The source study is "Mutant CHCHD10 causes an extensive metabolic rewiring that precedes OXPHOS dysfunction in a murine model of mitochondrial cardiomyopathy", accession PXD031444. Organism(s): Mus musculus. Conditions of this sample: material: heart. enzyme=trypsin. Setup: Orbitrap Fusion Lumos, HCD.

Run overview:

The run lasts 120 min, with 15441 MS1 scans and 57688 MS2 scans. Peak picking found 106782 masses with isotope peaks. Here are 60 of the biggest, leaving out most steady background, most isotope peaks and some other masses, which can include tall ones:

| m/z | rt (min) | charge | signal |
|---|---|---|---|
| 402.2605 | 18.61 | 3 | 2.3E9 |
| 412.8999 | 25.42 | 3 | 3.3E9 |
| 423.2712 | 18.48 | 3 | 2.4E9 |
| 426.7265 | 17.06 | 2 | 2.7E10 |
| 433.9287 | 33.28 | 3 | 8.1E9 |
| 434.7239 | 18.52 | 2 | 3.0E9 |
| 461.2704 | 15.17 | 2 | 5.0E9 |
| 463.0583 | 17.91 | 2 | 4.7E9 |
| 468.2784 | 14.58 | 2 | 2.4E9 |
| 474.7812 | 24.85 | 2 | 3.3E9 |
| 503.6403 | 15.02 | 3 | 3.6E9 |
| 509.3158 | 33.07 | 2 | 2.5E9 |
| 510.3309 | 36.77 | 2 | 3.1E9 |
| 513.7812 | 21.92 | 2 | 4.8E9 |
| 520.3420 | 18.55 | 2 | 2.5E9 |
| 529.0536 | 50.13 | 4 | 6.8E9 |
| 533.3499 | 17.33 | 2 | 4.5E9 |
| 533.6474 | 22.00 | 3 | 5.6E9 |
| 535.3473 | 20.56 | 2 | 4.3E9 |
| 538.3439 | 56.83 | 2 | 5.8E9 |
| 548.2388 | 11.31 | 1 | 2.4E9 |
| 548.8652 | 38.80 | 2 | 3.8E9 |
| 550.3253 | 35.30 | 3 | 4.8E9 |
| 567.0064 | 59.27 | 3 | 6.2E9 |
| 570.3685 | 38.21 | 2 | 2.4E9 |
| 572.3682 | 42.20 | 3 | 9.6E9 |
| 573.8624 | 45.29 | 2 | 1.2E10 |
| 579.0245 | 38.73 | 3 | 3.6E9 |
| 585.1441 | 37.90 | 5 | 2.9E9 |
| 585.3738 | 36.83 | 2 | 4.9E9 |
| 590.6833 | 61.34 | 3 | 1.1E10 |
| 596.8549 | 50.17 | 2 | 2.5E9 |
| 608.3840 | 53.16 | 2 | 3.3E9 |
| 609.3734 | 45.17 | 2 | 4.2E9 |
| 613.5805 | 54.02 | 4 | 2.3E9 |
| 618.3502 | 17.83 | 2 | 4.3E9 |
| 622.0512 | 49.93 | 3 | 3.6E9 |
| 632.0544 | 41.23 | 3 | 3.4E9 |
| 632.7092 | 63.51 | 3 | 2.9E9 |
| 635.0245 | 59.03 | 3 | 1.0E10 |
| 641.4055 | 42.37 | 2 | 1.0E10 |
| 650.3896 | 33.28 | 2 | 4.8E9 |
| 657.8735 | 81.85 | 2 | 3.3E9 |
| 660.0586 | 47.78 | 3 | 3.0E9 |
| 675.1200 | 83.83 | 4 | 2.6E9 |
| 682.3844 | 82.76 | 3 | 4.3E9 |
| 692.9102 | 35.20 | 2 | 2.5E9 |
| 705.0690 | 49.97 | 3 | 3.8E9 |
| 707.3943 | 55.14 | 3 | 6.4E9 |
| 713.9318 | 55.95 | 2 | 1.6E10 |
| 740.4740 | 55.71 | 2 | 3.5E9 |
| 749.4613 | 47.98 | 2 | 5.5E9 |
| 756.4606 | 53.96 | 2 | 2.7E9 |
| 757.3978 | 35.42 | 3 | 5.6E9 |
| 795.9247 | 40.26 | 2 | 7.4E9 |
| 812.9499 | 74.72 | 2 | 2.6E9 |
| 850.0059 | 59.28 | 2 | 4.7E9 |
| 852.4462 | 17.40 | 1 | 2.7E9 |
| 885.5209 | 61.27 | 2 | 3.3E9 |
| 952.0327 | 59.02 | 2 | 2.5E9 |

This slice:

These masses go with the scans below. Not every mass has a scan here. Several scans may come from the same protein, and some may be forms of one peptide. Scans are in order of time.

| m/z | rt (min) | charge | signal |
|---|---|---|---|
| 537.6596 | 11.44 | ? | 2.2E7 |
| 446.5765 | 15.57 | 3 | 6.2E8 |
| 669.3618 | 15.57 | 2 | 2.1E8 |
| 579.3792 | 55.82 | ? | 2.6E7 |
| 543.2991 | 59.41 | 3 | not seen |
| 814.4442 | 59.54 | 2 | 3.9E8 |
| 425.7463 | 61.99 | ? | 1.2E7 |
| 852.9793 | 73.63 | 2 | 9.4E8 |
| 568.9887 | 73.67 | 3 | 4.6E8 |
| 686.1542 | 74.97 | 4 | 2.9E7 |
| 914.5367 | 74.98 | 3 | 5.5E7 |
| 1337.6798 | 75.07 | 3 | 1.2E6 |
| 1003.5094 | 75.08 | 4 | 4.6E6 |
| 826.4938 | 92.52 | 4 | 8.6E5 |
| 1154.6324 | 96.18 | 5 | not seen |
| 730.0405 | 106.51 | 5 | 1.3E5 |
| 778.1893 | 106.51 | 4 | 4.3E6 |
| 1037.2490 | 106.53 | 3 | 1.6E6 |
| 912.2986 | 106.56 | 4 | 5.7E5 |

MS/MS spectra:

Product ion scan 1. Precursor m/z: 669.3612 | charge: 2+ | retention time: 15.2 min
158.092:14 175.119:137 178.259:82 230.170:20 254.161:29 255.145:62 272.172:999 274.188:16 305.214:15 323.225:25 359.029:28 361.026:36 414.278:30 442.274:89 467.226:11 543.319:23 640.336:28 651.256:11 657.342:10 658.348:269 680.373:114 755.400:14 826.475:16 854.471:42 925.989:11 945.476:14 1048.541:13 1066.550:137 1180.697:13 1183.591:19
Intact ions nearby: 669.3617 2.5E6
Annotation:
m/z 175.119: y1 +R
m/z 272.172: y2 +P
m/z 680.373: y6
m/z 442.274: b1 +[TMTpro]-H
m/z 543.319: b2 +T
m/z 658.348: b3 +D
m/z 755.400: b4 +P
m/z 854.471: b5 +V
m/z 1066.550: b7 +PD
m/z 158.092: y1-NH3
m/z 254.161: y2-H2O
m/z 255.145: y2-NH3
m/z 467.226: y4-NH3
m/z 640.336: b3-H2O
m/z 1048.541: b7-H2O
m/z 414.278: a1
m/z 826.475: a5
m/z 305.214: intact tag
Call: [TMTpro]-HTDPVPDPR
P(correct): 99%
Source protein: Sarcoplasmic/endoplasmic reticulum calcium ATPase 2 (Atp2a2, O55143) (or a close relative)

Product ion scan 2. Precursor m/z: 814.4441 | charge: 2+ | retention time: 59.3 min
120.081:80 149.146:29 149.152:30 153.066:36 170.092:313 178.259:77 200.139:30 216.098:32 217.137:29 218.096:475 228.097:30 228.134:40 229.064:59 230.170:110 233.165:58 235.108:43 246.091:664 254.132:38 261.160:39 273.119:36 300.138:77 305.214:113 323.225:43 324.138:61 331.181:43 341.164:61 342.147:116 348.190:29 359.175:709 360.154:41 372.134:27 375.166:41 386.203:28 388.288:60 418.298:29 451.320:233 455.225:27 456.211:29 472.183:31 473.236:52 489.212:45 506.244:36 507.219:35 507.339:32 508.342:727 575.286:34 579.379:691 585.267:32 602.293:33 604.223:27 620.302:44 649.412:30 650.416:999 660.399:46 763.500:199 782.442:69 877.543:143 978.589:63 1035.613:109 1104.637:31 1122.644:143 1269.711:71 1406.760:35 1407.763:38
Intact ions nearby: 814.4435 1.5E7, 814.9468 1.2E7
Annotation:
m/z 451.320: y1 +K[TMTpro]
m/z 508.342: y2 +G
m/z 579.379: y3 +A
m/z 650.416: y4 +A
m/z 763.500: y5 +I
m/z 877.543: y6 +N
m/z 978.589: y7 +T
m/z 1035.613: y8 +G
m/z 1122.644: y9 +S
m/z 1269.711: y10 +F
m/z 246.091: b2 +NM
m/z 359.175: b3 +L
m/z 506.244: b4 +F
m/z 1104.637: y9-H2O
m/z 229.064: b2-NH3
m/z 341.164: b3-H2O
m/z 342.147: b3-NH3
m/z 489.212: b4-NH3
m/z 218.096: a2
m/z 331.181: a3
m/z 200.139: int. NI-CO
m/z 216.098: int. TN
m/z 228.134: int. NI
m/z 233.165: int. LF-CO
m/z 235.108: int. FS
m/z 261.160: int. LF
m/z 273.119: int. GTN
m/z 348.190: int. LFS
m/z 360.154: int. SGTN
m/z 386.203: int. GTNI
m/z 120.081: imm. F
m/z 305.214: intact tag
Call: NMLFSGTNIAAGK[TMTpro]
P(correct): 99%
Source protein: Sarcoplasmic/endoplasmic reticulum calcium ATPase 2 (Atp2a2, O55143) (or a close relative)

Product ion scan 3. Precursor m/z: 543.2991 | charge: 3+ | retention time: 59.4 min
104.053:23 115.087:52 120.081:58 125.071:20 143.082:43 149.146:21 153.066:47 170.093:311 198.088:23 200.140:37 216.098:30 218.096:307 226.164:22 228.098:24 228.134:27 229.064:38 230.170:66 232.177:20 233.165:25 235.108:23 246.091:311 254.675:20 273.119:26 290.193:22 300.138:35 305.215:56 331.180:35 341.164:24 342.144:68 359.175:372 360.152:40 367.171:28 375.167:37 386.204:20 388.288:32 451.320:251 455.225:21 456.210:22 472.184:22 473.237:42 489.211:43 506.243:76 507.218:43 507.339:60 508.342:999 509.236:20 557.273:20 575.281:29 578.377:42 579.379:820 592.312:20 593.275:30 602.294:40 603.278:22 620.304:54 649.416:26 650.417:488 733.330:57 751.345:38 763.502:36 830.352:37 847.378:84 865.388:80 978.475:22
Same neutral mass as scan 2, at another charge and at about the same time. Shared peaks include that scan's b2, b3, b4, y1, y2, y3, y4 and y5.
Annotation:
m/z 451.320: y1 +K[TMTpro]
m/z 226.164: y1^2
m/z 508.342: y2 +G
m/z 254.675: y2^2
m/z 579.379: y3 +A
m/z 290.193: y3^2
m/z 650.417: y4 +A
m/z 763.502: y5 +I
m/z 246.091: b2 +NM
m/z 359.175: b3 +L
m/z 506.243: b4 +F
m/z 593.275: b5 +S
m/z 751.345: b7 +GT
m/z 865.388: b8 +N
m/z 978.475: b9 +I
m/z 229.064: b2-NH3
m/z 341.164: b3-H2O
m/z 733.330: b7-H2O
m/z 847.378: b8-H2O
m/z 218.096: a2
m/z 331.180: a3
m/z 115.087: int. AA-CO
m/z 143.082: int. AA
m/z 198.088: int. TN-H2O
m/z 200.140: int. NI-CO
m/z 216.098: int. TN
m/z 228.134: int. NI
m/z 235.108: int. FS
m/z 273.119: int. GTN
m/z 360.152: int. SGTN
m/z 386.204: int. GTNI
m/z 104.053: imm. M
m/z 120.081: imm. F
m/z 305.215: intact tag
Call: NMLFSGTNIAAGK[TMTpro]
P(correct): 99%
Source protein: Sarcoplasmic/endoplasmic reticulum calcium ATPase 2 (Atp2a2, O55143) (or a close relative)

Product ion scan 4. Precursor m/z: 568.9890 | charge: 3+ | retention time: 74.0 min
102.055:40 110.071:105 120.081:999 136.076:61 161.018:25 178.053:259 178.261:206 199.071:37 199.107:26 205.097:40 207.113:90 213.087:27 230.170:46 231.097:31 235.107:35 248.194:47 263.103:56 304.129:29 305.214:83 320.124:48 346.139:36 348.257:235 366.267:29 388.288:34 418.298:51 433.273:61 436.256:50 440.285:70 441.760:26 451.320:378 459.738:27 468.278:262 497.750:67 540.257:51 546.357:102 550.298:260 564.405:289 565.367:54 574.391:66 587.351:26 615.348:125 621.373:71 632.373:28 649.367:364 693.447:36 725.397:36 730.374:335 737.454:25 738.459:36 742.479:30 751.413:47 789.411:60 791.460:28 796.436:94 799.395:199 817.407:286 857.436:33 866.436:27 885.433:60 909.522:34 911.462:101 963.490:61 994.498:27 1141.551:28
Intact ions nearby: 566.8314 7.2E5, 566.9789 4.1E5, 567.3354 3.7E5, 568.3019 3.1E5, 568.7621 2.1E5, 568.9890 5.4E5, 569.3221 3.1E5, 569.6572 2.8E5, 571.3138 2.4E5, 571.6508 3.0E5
Annotation:
m/z 451.320: y1 +K[TMTpro]
m/z 564.405: y2 +L
m/z 693.447: y3 +E
m/z 909.522: y5 +DT
m/z 436.256: b1 +[TMTpro]-M
m/z 550.298: b2 +N
m/z 649.367: b3 +V
m/z 796.436: b4 +F
m/z 911.462: b5 +D
m/z 1141.551: b7 +TE
m/z 994.498: b6-H2O
m/z 621.373: a3
m/z 213.087: int. TE-H2O
m/z 231.097: int. TE
m/z 235.107: int. FD-CO
m/z 263.103: int. FD
m/z 102.055: imm. E
m/z 120.081: imm. F
m/z 305.214: intact tag
Call: [TMTpro]-MNVFDTELK[TMTpro]
P(correct): 99%
Source protein: Sarcoplasmic/endoplasmic reticulum calcium ATPase 2 (Atp2a2, O55143)

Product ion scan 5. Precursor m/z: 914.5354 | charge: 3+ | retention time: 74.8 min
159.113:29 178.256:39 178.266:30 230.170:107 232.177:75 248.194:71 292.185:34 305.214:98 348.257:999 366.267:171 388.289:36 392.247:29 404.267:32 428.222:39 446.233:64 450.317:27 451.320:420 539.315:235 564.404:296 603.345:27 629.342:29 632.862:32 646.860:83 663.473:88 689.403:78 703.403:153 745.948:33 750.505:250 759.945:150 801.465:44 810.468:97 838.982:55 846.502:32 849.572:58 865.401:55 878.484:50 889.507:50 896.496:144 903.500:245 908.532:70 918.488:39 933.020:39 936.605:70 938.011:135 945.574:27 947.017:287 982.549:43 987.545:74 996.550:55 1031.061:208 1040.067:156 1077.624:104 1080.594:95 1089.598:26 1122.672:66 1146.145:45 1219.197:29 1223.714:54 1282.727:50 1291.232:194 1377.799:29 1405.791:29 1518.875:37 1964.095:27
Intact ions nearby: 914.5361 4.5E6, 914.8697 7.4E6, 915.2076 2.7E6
Annotation:
m/z 451.320: y1 +K[TMTpro]
m/z 564.404: y2 +I
m/z 663.473: y3 +V
m/z 750.505: y4 +S
m/z 849.572: y5 +V
m/z 936.605: y6 +S
m/z 1122.672: y8 +GE
m/z 1223.714: y9 +T
m/z 392.247: b1 +[TMTpro]-S
m/z 1077.624: b7
m/z 539.315: b7^2
m/z 603.345: b8^2 +Q
m/z 646.860: b9^2 +S
m/z 1405.791: b10 +I
m/z 703.403: b10^2
m/z 1518.875: b11 +L
m/z 759.945: b11^2
m/z 810.468: b12^2 +T
m/z 838.982: b13^2 +G
m/z 903.500: b14^2 +E
m/z 947.017: b15^2 +S
m/z 996.550: b16^2 +V
m/z 1040.067: b17^2 +S
m/z 1089.598: b18^2 +V
m/z 1146.145: b19^2 +I
m/z 846.502: b5-NH3
m/z 945.574: b6-NH3
m/z 801.465: b12-H2O^2
m/z 938.011: b15-H2O^2
m/z 987.545: b16-H2O^2
m/z 1031.061: b17-H2O^2
m/z 1080.594: b18-H2O^2
m/z 1377.799: a10
m/z 908.532: precursor-H2O^3
m/z 305.214: intact tag
Call: [TMTpro]-STTLRVDQSILTGESVSVIK[TMTpro]
P(correct): 99%
Source protein: Sarcoplasmic/endoplasmic reticulum calcium ATPase 2 (Atp2a2, O55143) (or a close relative)

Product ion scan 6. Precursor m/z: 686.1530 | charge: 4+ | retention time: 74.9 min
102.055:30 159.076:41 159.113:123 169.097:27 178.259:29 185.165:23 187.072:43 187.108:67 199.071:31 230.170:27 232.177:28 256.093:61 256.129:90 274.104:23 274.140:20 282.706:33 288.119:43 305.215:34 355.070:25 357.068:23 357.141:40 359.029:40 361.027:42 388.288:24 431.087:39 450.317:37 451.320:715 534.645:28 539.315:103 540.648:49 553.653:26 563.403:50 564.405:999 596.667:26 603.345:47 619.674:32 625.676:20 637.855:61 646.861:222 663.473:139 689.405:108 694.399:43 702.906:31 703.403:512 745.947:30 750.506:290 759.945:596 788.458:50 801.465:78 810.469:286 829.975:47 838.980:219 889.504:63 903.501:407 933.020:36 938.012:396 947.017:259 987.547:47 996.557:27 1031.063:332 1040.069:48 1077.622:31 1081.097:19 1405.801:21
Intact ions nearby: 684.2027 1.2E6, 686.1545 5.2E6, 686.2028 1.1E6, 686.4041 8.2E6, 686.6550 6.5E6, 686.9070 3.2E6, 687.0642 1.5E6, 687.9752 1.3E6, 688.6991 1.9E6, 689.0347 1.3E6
The same neutral mass as scan 5, in a different charge state and at about the same time. The peaks in common include scan 5's b14^2, b15^2, b16^2, b17^2, y1, y2, y3 and y4.
Annotation:
m/z 451.320: y1 +K[TMTpro]
m/z 564.405: y2 +I
m/z 282.706: y2^2
m/z 663.473: y3 +V
m/z 750.506: y4 +S
m/z 1077.622: b7
m/z 539.315: b7^2
m/z 603.345: b8^2 +Q
m/z 646.861: b9^2 +S
m/z 1405.801: b10 +I
m/z 703.403: b10^2
m/z 759.945: b11^2 +L
m/z 810.469: b12^2 +T
m/z 838.980: b13^2 +G
m/z 903.501: b14^2 +E
m/z 947.017: b15^2 +S
m/z 996.557: b16^2 +V
m/z 1040.069: b17^2 +S
m/z 637.855: b9-H2O^2
m/z 694.399: b10-H2O^2
m/z 801.465: b12-H2O^2
m/z 829.975: b13-H2O^2
m/z 938.012: b15-H2O^2
m/z 987.547: b16-H2O^2
m/z 1031.063: b17-H2O^2
m/z 1081.097: b18-NH3^2
m/z 159.076: int. TG
m/z 159.113: int. SV-CO
m/z 169.097: int. SV-H2O
m/z 187.072: int. GE
m/z 187.108: int. SV
m/z 256.093: int. GES-H2O
m/z 256.129: int. SVS-H2O
m/z 274.104: int. GES
m/z 274.140: int. SVS
m/z 288.119: int. TGE
m/z 102.055: imm. E
m/z 305.215: intact tag
Call: [TMTpro]-STTLRVDQSILTGESVSVIK[TMTpro]
P(correct): 99%
Source protein: Sarcoplasmic/endoplasmic reticulum calcium ATPase 2 (Atp2a2, O55143) (or a close relative)

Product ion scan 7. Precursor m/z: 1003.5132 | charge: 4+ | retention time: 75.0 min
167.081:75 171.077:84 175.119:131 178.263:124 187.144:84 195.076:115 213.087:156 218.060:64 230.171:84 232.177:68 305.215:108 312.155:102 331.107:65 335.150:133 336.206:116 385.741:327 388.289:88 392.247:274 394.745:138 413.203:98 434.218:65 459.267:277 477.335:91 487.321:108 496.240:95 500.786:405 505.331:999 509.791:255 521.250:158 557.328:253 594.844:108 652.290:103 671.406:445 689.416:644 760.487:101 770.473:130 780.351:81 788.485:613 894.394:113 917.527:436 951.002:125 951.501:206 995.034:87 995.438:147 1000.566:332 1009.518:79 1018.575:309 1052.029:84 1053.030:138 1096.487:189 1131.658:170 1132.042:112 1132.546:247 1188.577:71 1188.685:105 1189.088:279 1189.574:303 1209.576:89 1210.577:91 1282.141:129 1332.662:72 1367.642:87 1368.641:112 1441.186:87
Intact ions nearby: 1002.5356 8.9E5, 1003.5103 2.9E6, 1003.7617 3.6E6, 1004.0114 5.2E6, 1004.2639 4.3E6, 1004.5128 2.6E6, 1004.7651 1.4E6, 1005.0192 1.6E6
Annotation:
m/z 175.119: y1 +R
m/z 335.150: y2 +C[Carbamidomethyl]
m/z 434.218: y3 +V
m/z 521.250: y4 +S
m/z 652.290: y5 +M
m/z 780.351: y6 +Q
m/z 894.394: y7 +N
m/z 995.438: y8 +T
m/z 1096.487: y9 +T
m/z 1209.576: y10 +L
m/z 1367.642: y12 +GT
m/z 951.002: y14^2 +K[TMTpro]T
m/z 1052.029: y16^2 +SD
m/z 1132.042: y17^2 +C[Carbamidomethyl]
m/z 1188.577: y18^2 +I
m/z 392.247: b1 +[TMTpro]-S
m/z 505.331: b2 +L
m/z 689.416: b4 +PS
m/z 788.485: b5 +V
m/z 917.527: b6 +E
m/z 1018.575: b7 +T
m/z 1131.658: b8 +L
m/z 1188.685: b9 +G
m/z 487.321: b2-H2O
m/z 671.406: b4-H2O
m/z 770.473: b5-H2O
m/z 1000.566: b7-H2O
m/z 477.335: a2
m/z 760.487: a5
m/z 218.060: int. GC[Carbamidomethyl]
m/z 413.203: int. PSVE
m/z 305.215: intact tag
m/z 951.501: y14^2+i
m/z 1132.546: y17^2+i
m/z 1210.577: y10+i
m/z 1368.641: y12+i
Call: [TMTpro]-SLPSVETLGC[Carbamidomethyl]TSVIC[Carbamidomethyl]SDK[TMTpro]TGTLTTNQMSVC[Carbamidomethyl]R
P(correct): 99%
Source protein: Sarcoplasmic/endoplasmic reticulum calcium ATPase 2 (Atp2a2, O55143) (or a close relative)

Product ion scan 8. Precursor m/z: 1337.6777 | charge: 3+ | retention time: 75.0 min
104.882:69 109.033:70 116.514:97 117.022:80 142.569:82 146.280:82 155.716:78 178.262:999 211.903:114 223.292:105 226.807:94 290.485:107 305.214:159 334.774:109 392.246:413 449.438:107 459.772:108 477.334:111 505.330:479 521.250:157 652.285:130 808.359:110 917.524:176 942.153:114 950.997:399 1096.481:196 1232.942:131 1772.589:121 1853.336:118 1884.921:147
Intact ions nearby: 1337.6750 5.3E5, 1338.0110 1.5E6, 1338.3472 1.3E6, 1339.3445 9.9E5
Same neutral mass as scan 7, at another charge and at about the same time. The peaks in common include that scan's b1, b2, b6, y4, y5, y9 and y14^2.
Annotation:
m/z 521.250: y4
m/z 652.285: y5 +M
m/z 1096.481: y9
m/z 950.997: y14^2
m/z 392.246: b1 +[TMTpro]-S
m/z 505.330: b2 +L
m/z 917.524: b6
m/z 477.334: a2
m/z 305.214: intact tag
Call: [TMTpro]-SLPSVETLGC[Carbamidomethyl]TSVIC[Carbamidomethyl]SDK[TMTpro]TGTLTTNQMSVC[Carbamidomethyl]R
P(correct): 60%
Source protein: Sarcoplasmic/endoplasmic reticulum calcium ATPase 2 (Atp2a2, O55143) (or a close relative), if the peptide is right

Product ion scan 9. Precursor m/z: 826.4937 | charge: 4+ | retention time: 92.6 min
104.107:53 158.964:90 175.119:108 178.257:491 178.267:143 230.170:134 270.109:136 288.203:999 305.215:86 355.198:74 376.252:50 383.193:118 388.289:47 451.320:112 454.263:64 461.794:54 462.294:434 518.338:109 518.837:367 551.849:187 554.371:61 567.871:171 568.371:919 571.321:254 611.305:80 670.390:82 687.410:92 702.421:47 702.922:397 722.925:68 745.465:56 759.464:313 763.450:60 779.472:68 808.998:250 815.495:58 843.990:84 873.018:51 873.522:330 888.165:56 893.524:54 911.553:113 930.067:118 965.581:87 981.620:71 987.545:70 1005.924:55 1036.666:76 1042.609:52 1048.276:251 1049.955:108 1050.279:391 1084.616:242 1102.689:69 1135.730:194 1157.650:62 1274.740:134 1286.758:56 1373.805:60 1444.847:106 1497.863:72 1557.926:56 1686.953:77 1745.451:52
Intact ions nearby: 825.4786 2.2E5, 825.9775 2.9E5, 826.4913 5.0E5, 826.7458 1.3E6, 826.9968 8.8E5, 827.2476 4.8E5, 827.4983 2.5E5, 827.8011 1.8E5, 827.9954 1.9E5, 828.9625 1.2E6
Annotation:
m/z 175.119: y1 +R
m/z 288.203: y2 +I
m/z 571.321: y5 +PAD
m/z 670.390: y6 +V
m/z 1102.689: y7 +K[TMTpro]
m/z 551.849: y7^2
m/z 1274.740: y9 +GD
m/z 1373.805: y10 +V
m/z 687.410: y10^2
m/z 1444.847: y11 +A
m/z 722.925: y11^2
m/z 1557.926: y12 +I
m/z 779.472: y12^2
m/z 843.990: y13^2 +E
m/z 893.524: y14^2 +V
m/z 1084.616: y18^2
m/z 376.252: b1 +[TMTpro]-A
m/z 462.294: b3^2 +K[TMTpro]D
m/z 1036.666: b4 +I
m/z 518.837: b4^2
m/z 1135.730: b5 +V
m/z 568.371: b5^2
m/z 702.922: b8^2 +PGD
m/z 759.464: b9^2 +I
m/z 808.998: b10^2 +V
m/z 873.522: b11^2 +E
m/z 930.067: b12^2 +I
m/z 965.581: b13^2 +A
m/z 911.553: b18^3
m/z 1005.924: b21^3 +PAD
m/z 270.109: int. PGD
m/z 383.193: int. PGDI
m/z 611.305: int. PGDIVE
m/z 305.215: intact tag
Call: [TMTpro]-AK[TMTpro]DIVPGDIVEIAVGDK[TMTpro]VPADIR
P(correct): 99%
Source protein: Sarcoplasmic/endoplasmic reticulum calcium ATPase 2 (Atp2a2, O55143)

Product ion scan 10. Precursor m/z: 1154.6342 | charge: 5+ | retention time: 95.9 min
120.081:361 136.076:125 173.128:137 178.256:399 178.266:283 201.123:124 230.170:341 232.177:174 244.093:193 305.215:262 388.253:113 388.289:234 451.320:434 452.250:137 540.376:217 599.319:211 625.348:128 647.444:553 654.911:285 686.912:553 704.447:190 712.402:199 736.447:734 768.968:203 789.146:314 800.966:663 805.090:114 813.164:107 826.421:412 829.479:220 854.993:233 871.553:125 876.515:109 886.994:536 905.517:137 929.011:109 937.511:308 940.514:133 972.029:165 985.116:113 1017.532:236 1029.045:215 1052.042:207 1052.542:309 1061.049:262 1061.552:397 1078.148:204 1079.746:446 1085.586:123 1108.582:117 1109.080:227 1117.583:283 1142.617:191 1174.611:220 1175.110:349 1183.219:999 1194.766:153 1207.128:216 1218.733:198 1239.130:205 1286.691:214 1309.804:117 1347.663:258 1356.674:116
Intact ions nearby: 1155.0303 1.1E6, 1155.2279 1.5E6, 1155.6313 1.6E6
Annotation:
m/z 451.320: y1 +K[TMTpro]
m/z 647.444: y3 +PV
m/z 1079.746: y4 +K[TMTpro]
m/z 540.376: y4^2
m/z 1194.766: y5 +D
m/z 1309.804: y6 +D
m/z 871.553: y7^2 +K[TMTpro]
m/z 985.116: y9^2 +VQ
m/z 1078.148: y11^2 +GE
m/z 1183.219: y13^2 +PI
m/z 789.146: y13^3
m/z 1218.733: y14^2 +A
m/z 452.250: b1 +[TMTpro]-M[Oxidation]
m/z 599.319: b2 +F
m/z 712.402: b3 +I
m/z 940.514: b5 +LD
m/z 686.912: b6^2 +K[TMTpro]
m/z 736.447: b7^2 +V
m/z 800.966: b8^2 +E
m/z 829.479: b9^2 +G
m/z 886.994: b10^2 +D
m/z 937.511: b11^2 +T
m/z 1017.532: b12^2 +C[Carbamidomethyl]
m/z 1061.049: b13^2 +S
m/z 1117.583: b14^2 +L
m/z 1174.611: b15^2 +N
m/z 1239.130: b16^2 +E
m/z 876.515: b5-CH4SO
m/z 929.011: b11-NH3^2
m/z 1052.042: b13-H2O^2
m/z 1052.542: b13-NH3^2
m/z 1108.582: b14-H2O^2
m/z 1109.080: b14-NH3^2
m/z 1347.663: b18-NH3^2
m/z 173.128: int. SL-CO
m/z 201.123: int. SL
m/z 244.093: int. NE
m/z 120.081: imm. F
m/z 136.076: imm. Y
m/z 305.215: intact tag
m/z 1061.552: b13^2+i
m/z 1175.110: b15^2+i
Call: [TMTpro]-M[Oxidation]FILDK[TMTpro]VEGDTC[Carbamidomethyl]SLNEFSITGSTYAPIGEVQK[TMTpro]DDK[TMTpro]PVK[TMTpro]
P(correct): 99%
Source protein: Sarcoplasmic/endoplasmic reticulum calcium ATPase 2 (Atp2a2, O55143)

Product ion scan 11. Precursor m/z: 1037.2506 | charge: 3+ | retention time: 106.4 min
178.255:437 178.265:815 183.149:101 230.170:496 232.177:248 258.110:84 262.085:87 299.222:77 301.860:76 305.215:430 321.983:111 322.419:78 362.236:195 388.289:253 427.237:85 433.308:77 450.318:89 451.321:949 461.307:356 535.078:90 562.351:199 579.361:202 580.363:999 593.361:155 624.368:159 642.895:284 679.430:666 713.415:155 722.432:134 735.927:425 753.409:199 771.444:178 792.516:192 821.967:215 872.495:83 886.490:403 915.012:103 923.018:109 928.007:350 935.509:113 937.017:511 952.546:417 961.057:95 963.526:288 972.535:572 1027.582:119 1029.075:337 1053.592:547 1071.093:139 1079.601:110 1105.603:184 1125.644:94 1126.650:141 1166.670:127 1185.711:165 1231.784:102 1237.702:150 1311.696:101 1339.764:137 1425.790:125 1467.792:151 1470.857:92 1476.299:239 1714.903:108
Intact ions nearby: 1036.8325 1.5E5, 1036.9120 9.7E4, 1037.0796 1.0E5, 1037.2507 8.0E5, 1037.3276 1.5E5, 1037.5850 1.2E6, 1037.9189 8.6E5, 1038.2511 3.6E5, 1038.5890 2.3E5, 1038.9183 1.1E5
Annotation:
m/z 451.321: y1 +K[TMTpro]
m/z 580.363: y2 +E
m/z 679.430: y3 +V
m/z 792.516: y4 +L
m/z 952.546: y5 +C[Carbamidomethyl]
m/z 1053.592: y6 +T
m/z 1166.670: y7 +L
m/z 1237.702: y8 +A
m/z 1467.792: y10 +ET
m/z 362.236: b1 +[TMTpro]-G
m/z 461.307: b2 +V
m/z 624.368: b3 +Y
m/z 753.409: b4 +E
m/z 1185.711: b5 +K[TMTpro]
m/z 593.361: b5^2
m/z 642.895: b6^2 +V
m/z 1470.857: b8 +GE
m/z 735.927: b8^2
m/z 771.444: b9^2 +A
m/z 821.967: b10^2 +T
m/z 886.490: b11^2 +E
m/z 937.017: b12^2 +T
m/z 972.535: b13^2 +A
m/z 1029.075: b14^2 +L
m/z 1079.601: b15^2 +T
m/z 562.351: y2-H2O
m/z 935.509: y5-NH3
m/z 928.007: b12-H2O^2
m/z 963.526: b13-H2O^2
m/z 1071.093: b15-NH3^2
m/z 433.308: a2
m/z 258.110: int. GEA
m/z 262.085: int. TC[Carbamidomethyl]
m/z 305.215: intact tag
Call: [TMTpro]-GVYEK[TMTpro]VGEATETALTC[Carbamidomethyl]LVEK[TMTpro]
P(correct): 99%
Source protein: Sarcoplasmic/endoplasmic reticulum calcium ATPase 2 (Atp2a2, O55143) (or a close relative)

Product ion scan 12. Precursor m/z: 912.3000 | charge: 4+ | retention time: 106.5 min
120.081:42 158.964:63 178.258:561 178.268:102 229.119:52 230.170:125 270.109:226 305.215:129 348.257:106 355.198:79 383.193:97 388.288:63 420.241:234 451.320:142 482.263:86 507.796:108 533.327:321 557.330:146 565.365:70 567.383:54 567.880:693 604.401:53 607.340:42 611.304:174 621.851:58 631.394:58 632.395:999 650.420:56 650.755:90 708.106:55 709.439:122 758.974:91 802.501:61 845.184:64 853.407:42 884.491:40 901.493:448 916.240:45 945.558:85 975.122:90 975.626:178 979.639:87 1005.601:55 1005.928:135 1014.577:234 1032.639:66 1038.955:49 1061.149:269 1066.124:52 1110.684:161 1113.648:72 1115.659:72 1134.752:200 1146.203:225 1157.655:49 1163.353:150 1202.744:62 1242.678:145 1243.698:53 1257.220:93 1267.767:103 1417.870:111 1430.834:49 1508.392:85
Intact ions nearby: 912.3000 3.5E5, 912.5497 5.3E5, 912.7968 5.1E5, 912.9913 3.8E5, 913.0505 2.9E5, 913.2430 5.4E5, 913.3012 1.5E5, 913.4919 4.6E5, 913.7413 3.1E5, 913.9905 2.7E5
Annotation:
m/z 451.320: y1 +K[TMTpro]
m/z 1134.752: y7
m/z 567.880: y7^2
m/z 1417.870: y10 +PAD
m/z 709.439: y10^2
m/z 758.974: y11^2 +V
m/z 975.122: y12^2 +K[TMTpro]
m/z 650.420: y12^3
m/z 1032.639: y13^2 +D
m/z 1061.149: y14^2 +G
m/z 1110.684: y15^2 +V
m/z 1146.203: y16^2 +A
m/z 1202.744: y17^2 +I
m/z 845.184: y18^3 +E
m/z 1005.601: y23^3
m/z 420.241: b1 +[TMTpro]-D
m/z 533.327: b2 +I
m/z 632.395: b3 +V
m/z 901.493: b6 +PGD
m/z 1014.577: b7 +I
m/z 1113.648: b8 +V
m/z 604.401: a3
m/z 229.119: int. DI
m/z 270.109: int. PGD
m/z 383.193: int. PGDI
m/z 482.263: int. PGDIV
m/z 611.304: int. PGDIVE
m/z 305.215: intact tag
m/z 650.755: y12^3+i
m/z 975.626: y12^2+i
m/z 1005.928: y23^3+i
Call: [TMTpro]-DIVPGDIVEIAVGDK[TMTpro]VPADIRLTSIK[TMTpro]
P(correct): 99%
Source protein: Sarcoplasmic/endoplasmic reticulum calcium ATPase 2 (Atp2a2, O55143)

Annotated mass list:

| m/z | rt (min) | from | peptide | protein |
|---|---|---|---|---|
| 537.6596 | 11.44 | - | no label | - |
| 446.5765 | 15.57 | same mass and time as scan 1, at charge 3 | [TMTpro]-HTDPVPDPR | Atp2a2 (or a close relative) |
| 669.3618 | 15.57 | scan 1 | [TMTpro]-HTDPVPDPR | Atp2a2 (or a close relative) |
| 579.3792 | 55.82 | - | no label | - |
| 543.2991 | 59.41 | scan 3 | NMLFSGTNIAAGK[TMTpro] | Atp2a2 (or a close relative) |
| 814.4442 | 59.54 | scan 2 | NMLFSGTNIAAGK[TMTpro] | Atp2a2 (or a close relative) |
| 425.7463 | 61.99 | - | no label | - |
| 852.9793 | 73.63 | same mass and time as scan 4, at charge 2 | [TMTpro]-MNVFDTELK[TMTpro] | Atp2a2 |
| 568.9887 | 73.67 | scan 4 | [TMTpro]-MNVFDTELK[TMTpro] | Atp2a2 |
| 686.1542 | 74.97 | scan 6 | [TMTpro]-STTLRVDQSILTGESVSVIK[TMTpro] | Atp2a2 (or a close relative) |
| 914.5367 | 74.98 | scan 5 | [TMTpro]-STTLRVDQSILTGESVSVIK[TMTpro] | Atp2a2 (or a close relative) |
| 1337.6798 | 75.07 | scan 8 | [TMTpro]-SLPSVETLGC[Carbamidomethyl]TSVIC[Carbamidomethyl]SDK[TMTpro]TGTLTTNQMSVC[Carbamidomethyl]R (uncertain) | Atp2a2 (or a close relative), if the peptide is right |
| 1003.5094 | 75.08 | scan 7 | [TMTpro]-SLPSVETLGC[Carbamidomethyl]TSVIC[Carbamidomethyl]SDK[TMTpro]TGTLTTNQMSVC[Carbamidomethyl]R | Atp2a2 (or a close relative) |
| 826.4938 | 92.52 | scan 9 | [TMTpro]-AK[TMTpro]DIVPGDIVEIAVGDK[TMTpro]VPADIR | Atp2a2 |
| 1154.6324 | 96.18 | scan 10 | [TMTpro]-M[Oxidation]FILDK[TMTpro]VEGDTC[Carbamidomethyl]SLNEFSITGSTYAPIGEVQK[TMTpro]DDK[TMTpro]PVK[TMTpro] | Atp2a2 |
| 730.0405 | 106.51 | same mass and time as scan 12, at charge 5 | [TMTpro]-DIVPGDIVEIAVGDK[TMTpro]VPADIRLTSIK[TMTpro] | Atp2a2 |
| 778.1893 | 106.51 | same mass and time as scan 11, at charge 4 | [TMTpro]-GVYEK[TMTpro]VGEATETALTC[Carbamidomethyl]LVEK[TMTpro] | Atp2a2 (or a close relative) |
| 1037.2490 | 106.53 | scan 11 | [TMTpro]-GVYEK[TMTpro]VGEATETALTC[Carbamidomethyl]LVEK[TMTpro] | Atp2a2 (or a close relative) |
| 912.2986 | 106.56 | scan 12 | [TMTpro]-DIVPGDIVEIAVGDK[TMTpro]VPADIRLTSIK[TMTpro] | Atp2a2 |

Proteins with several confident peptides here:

- Scans 1, 2, 3, 4, 5, 6, 7, 9, 10, 11 and 12: 9 peptides of Sarcoplasmic/endoplasmic reticulum calcium ATPase 2 (Atp2a2, O55143). These scans cover residues 142-198, 206-218, 335-403 and 432-460 of its 1044 residues. 5 of the peptides could also come from a close relative. Scan 8 may belong here too.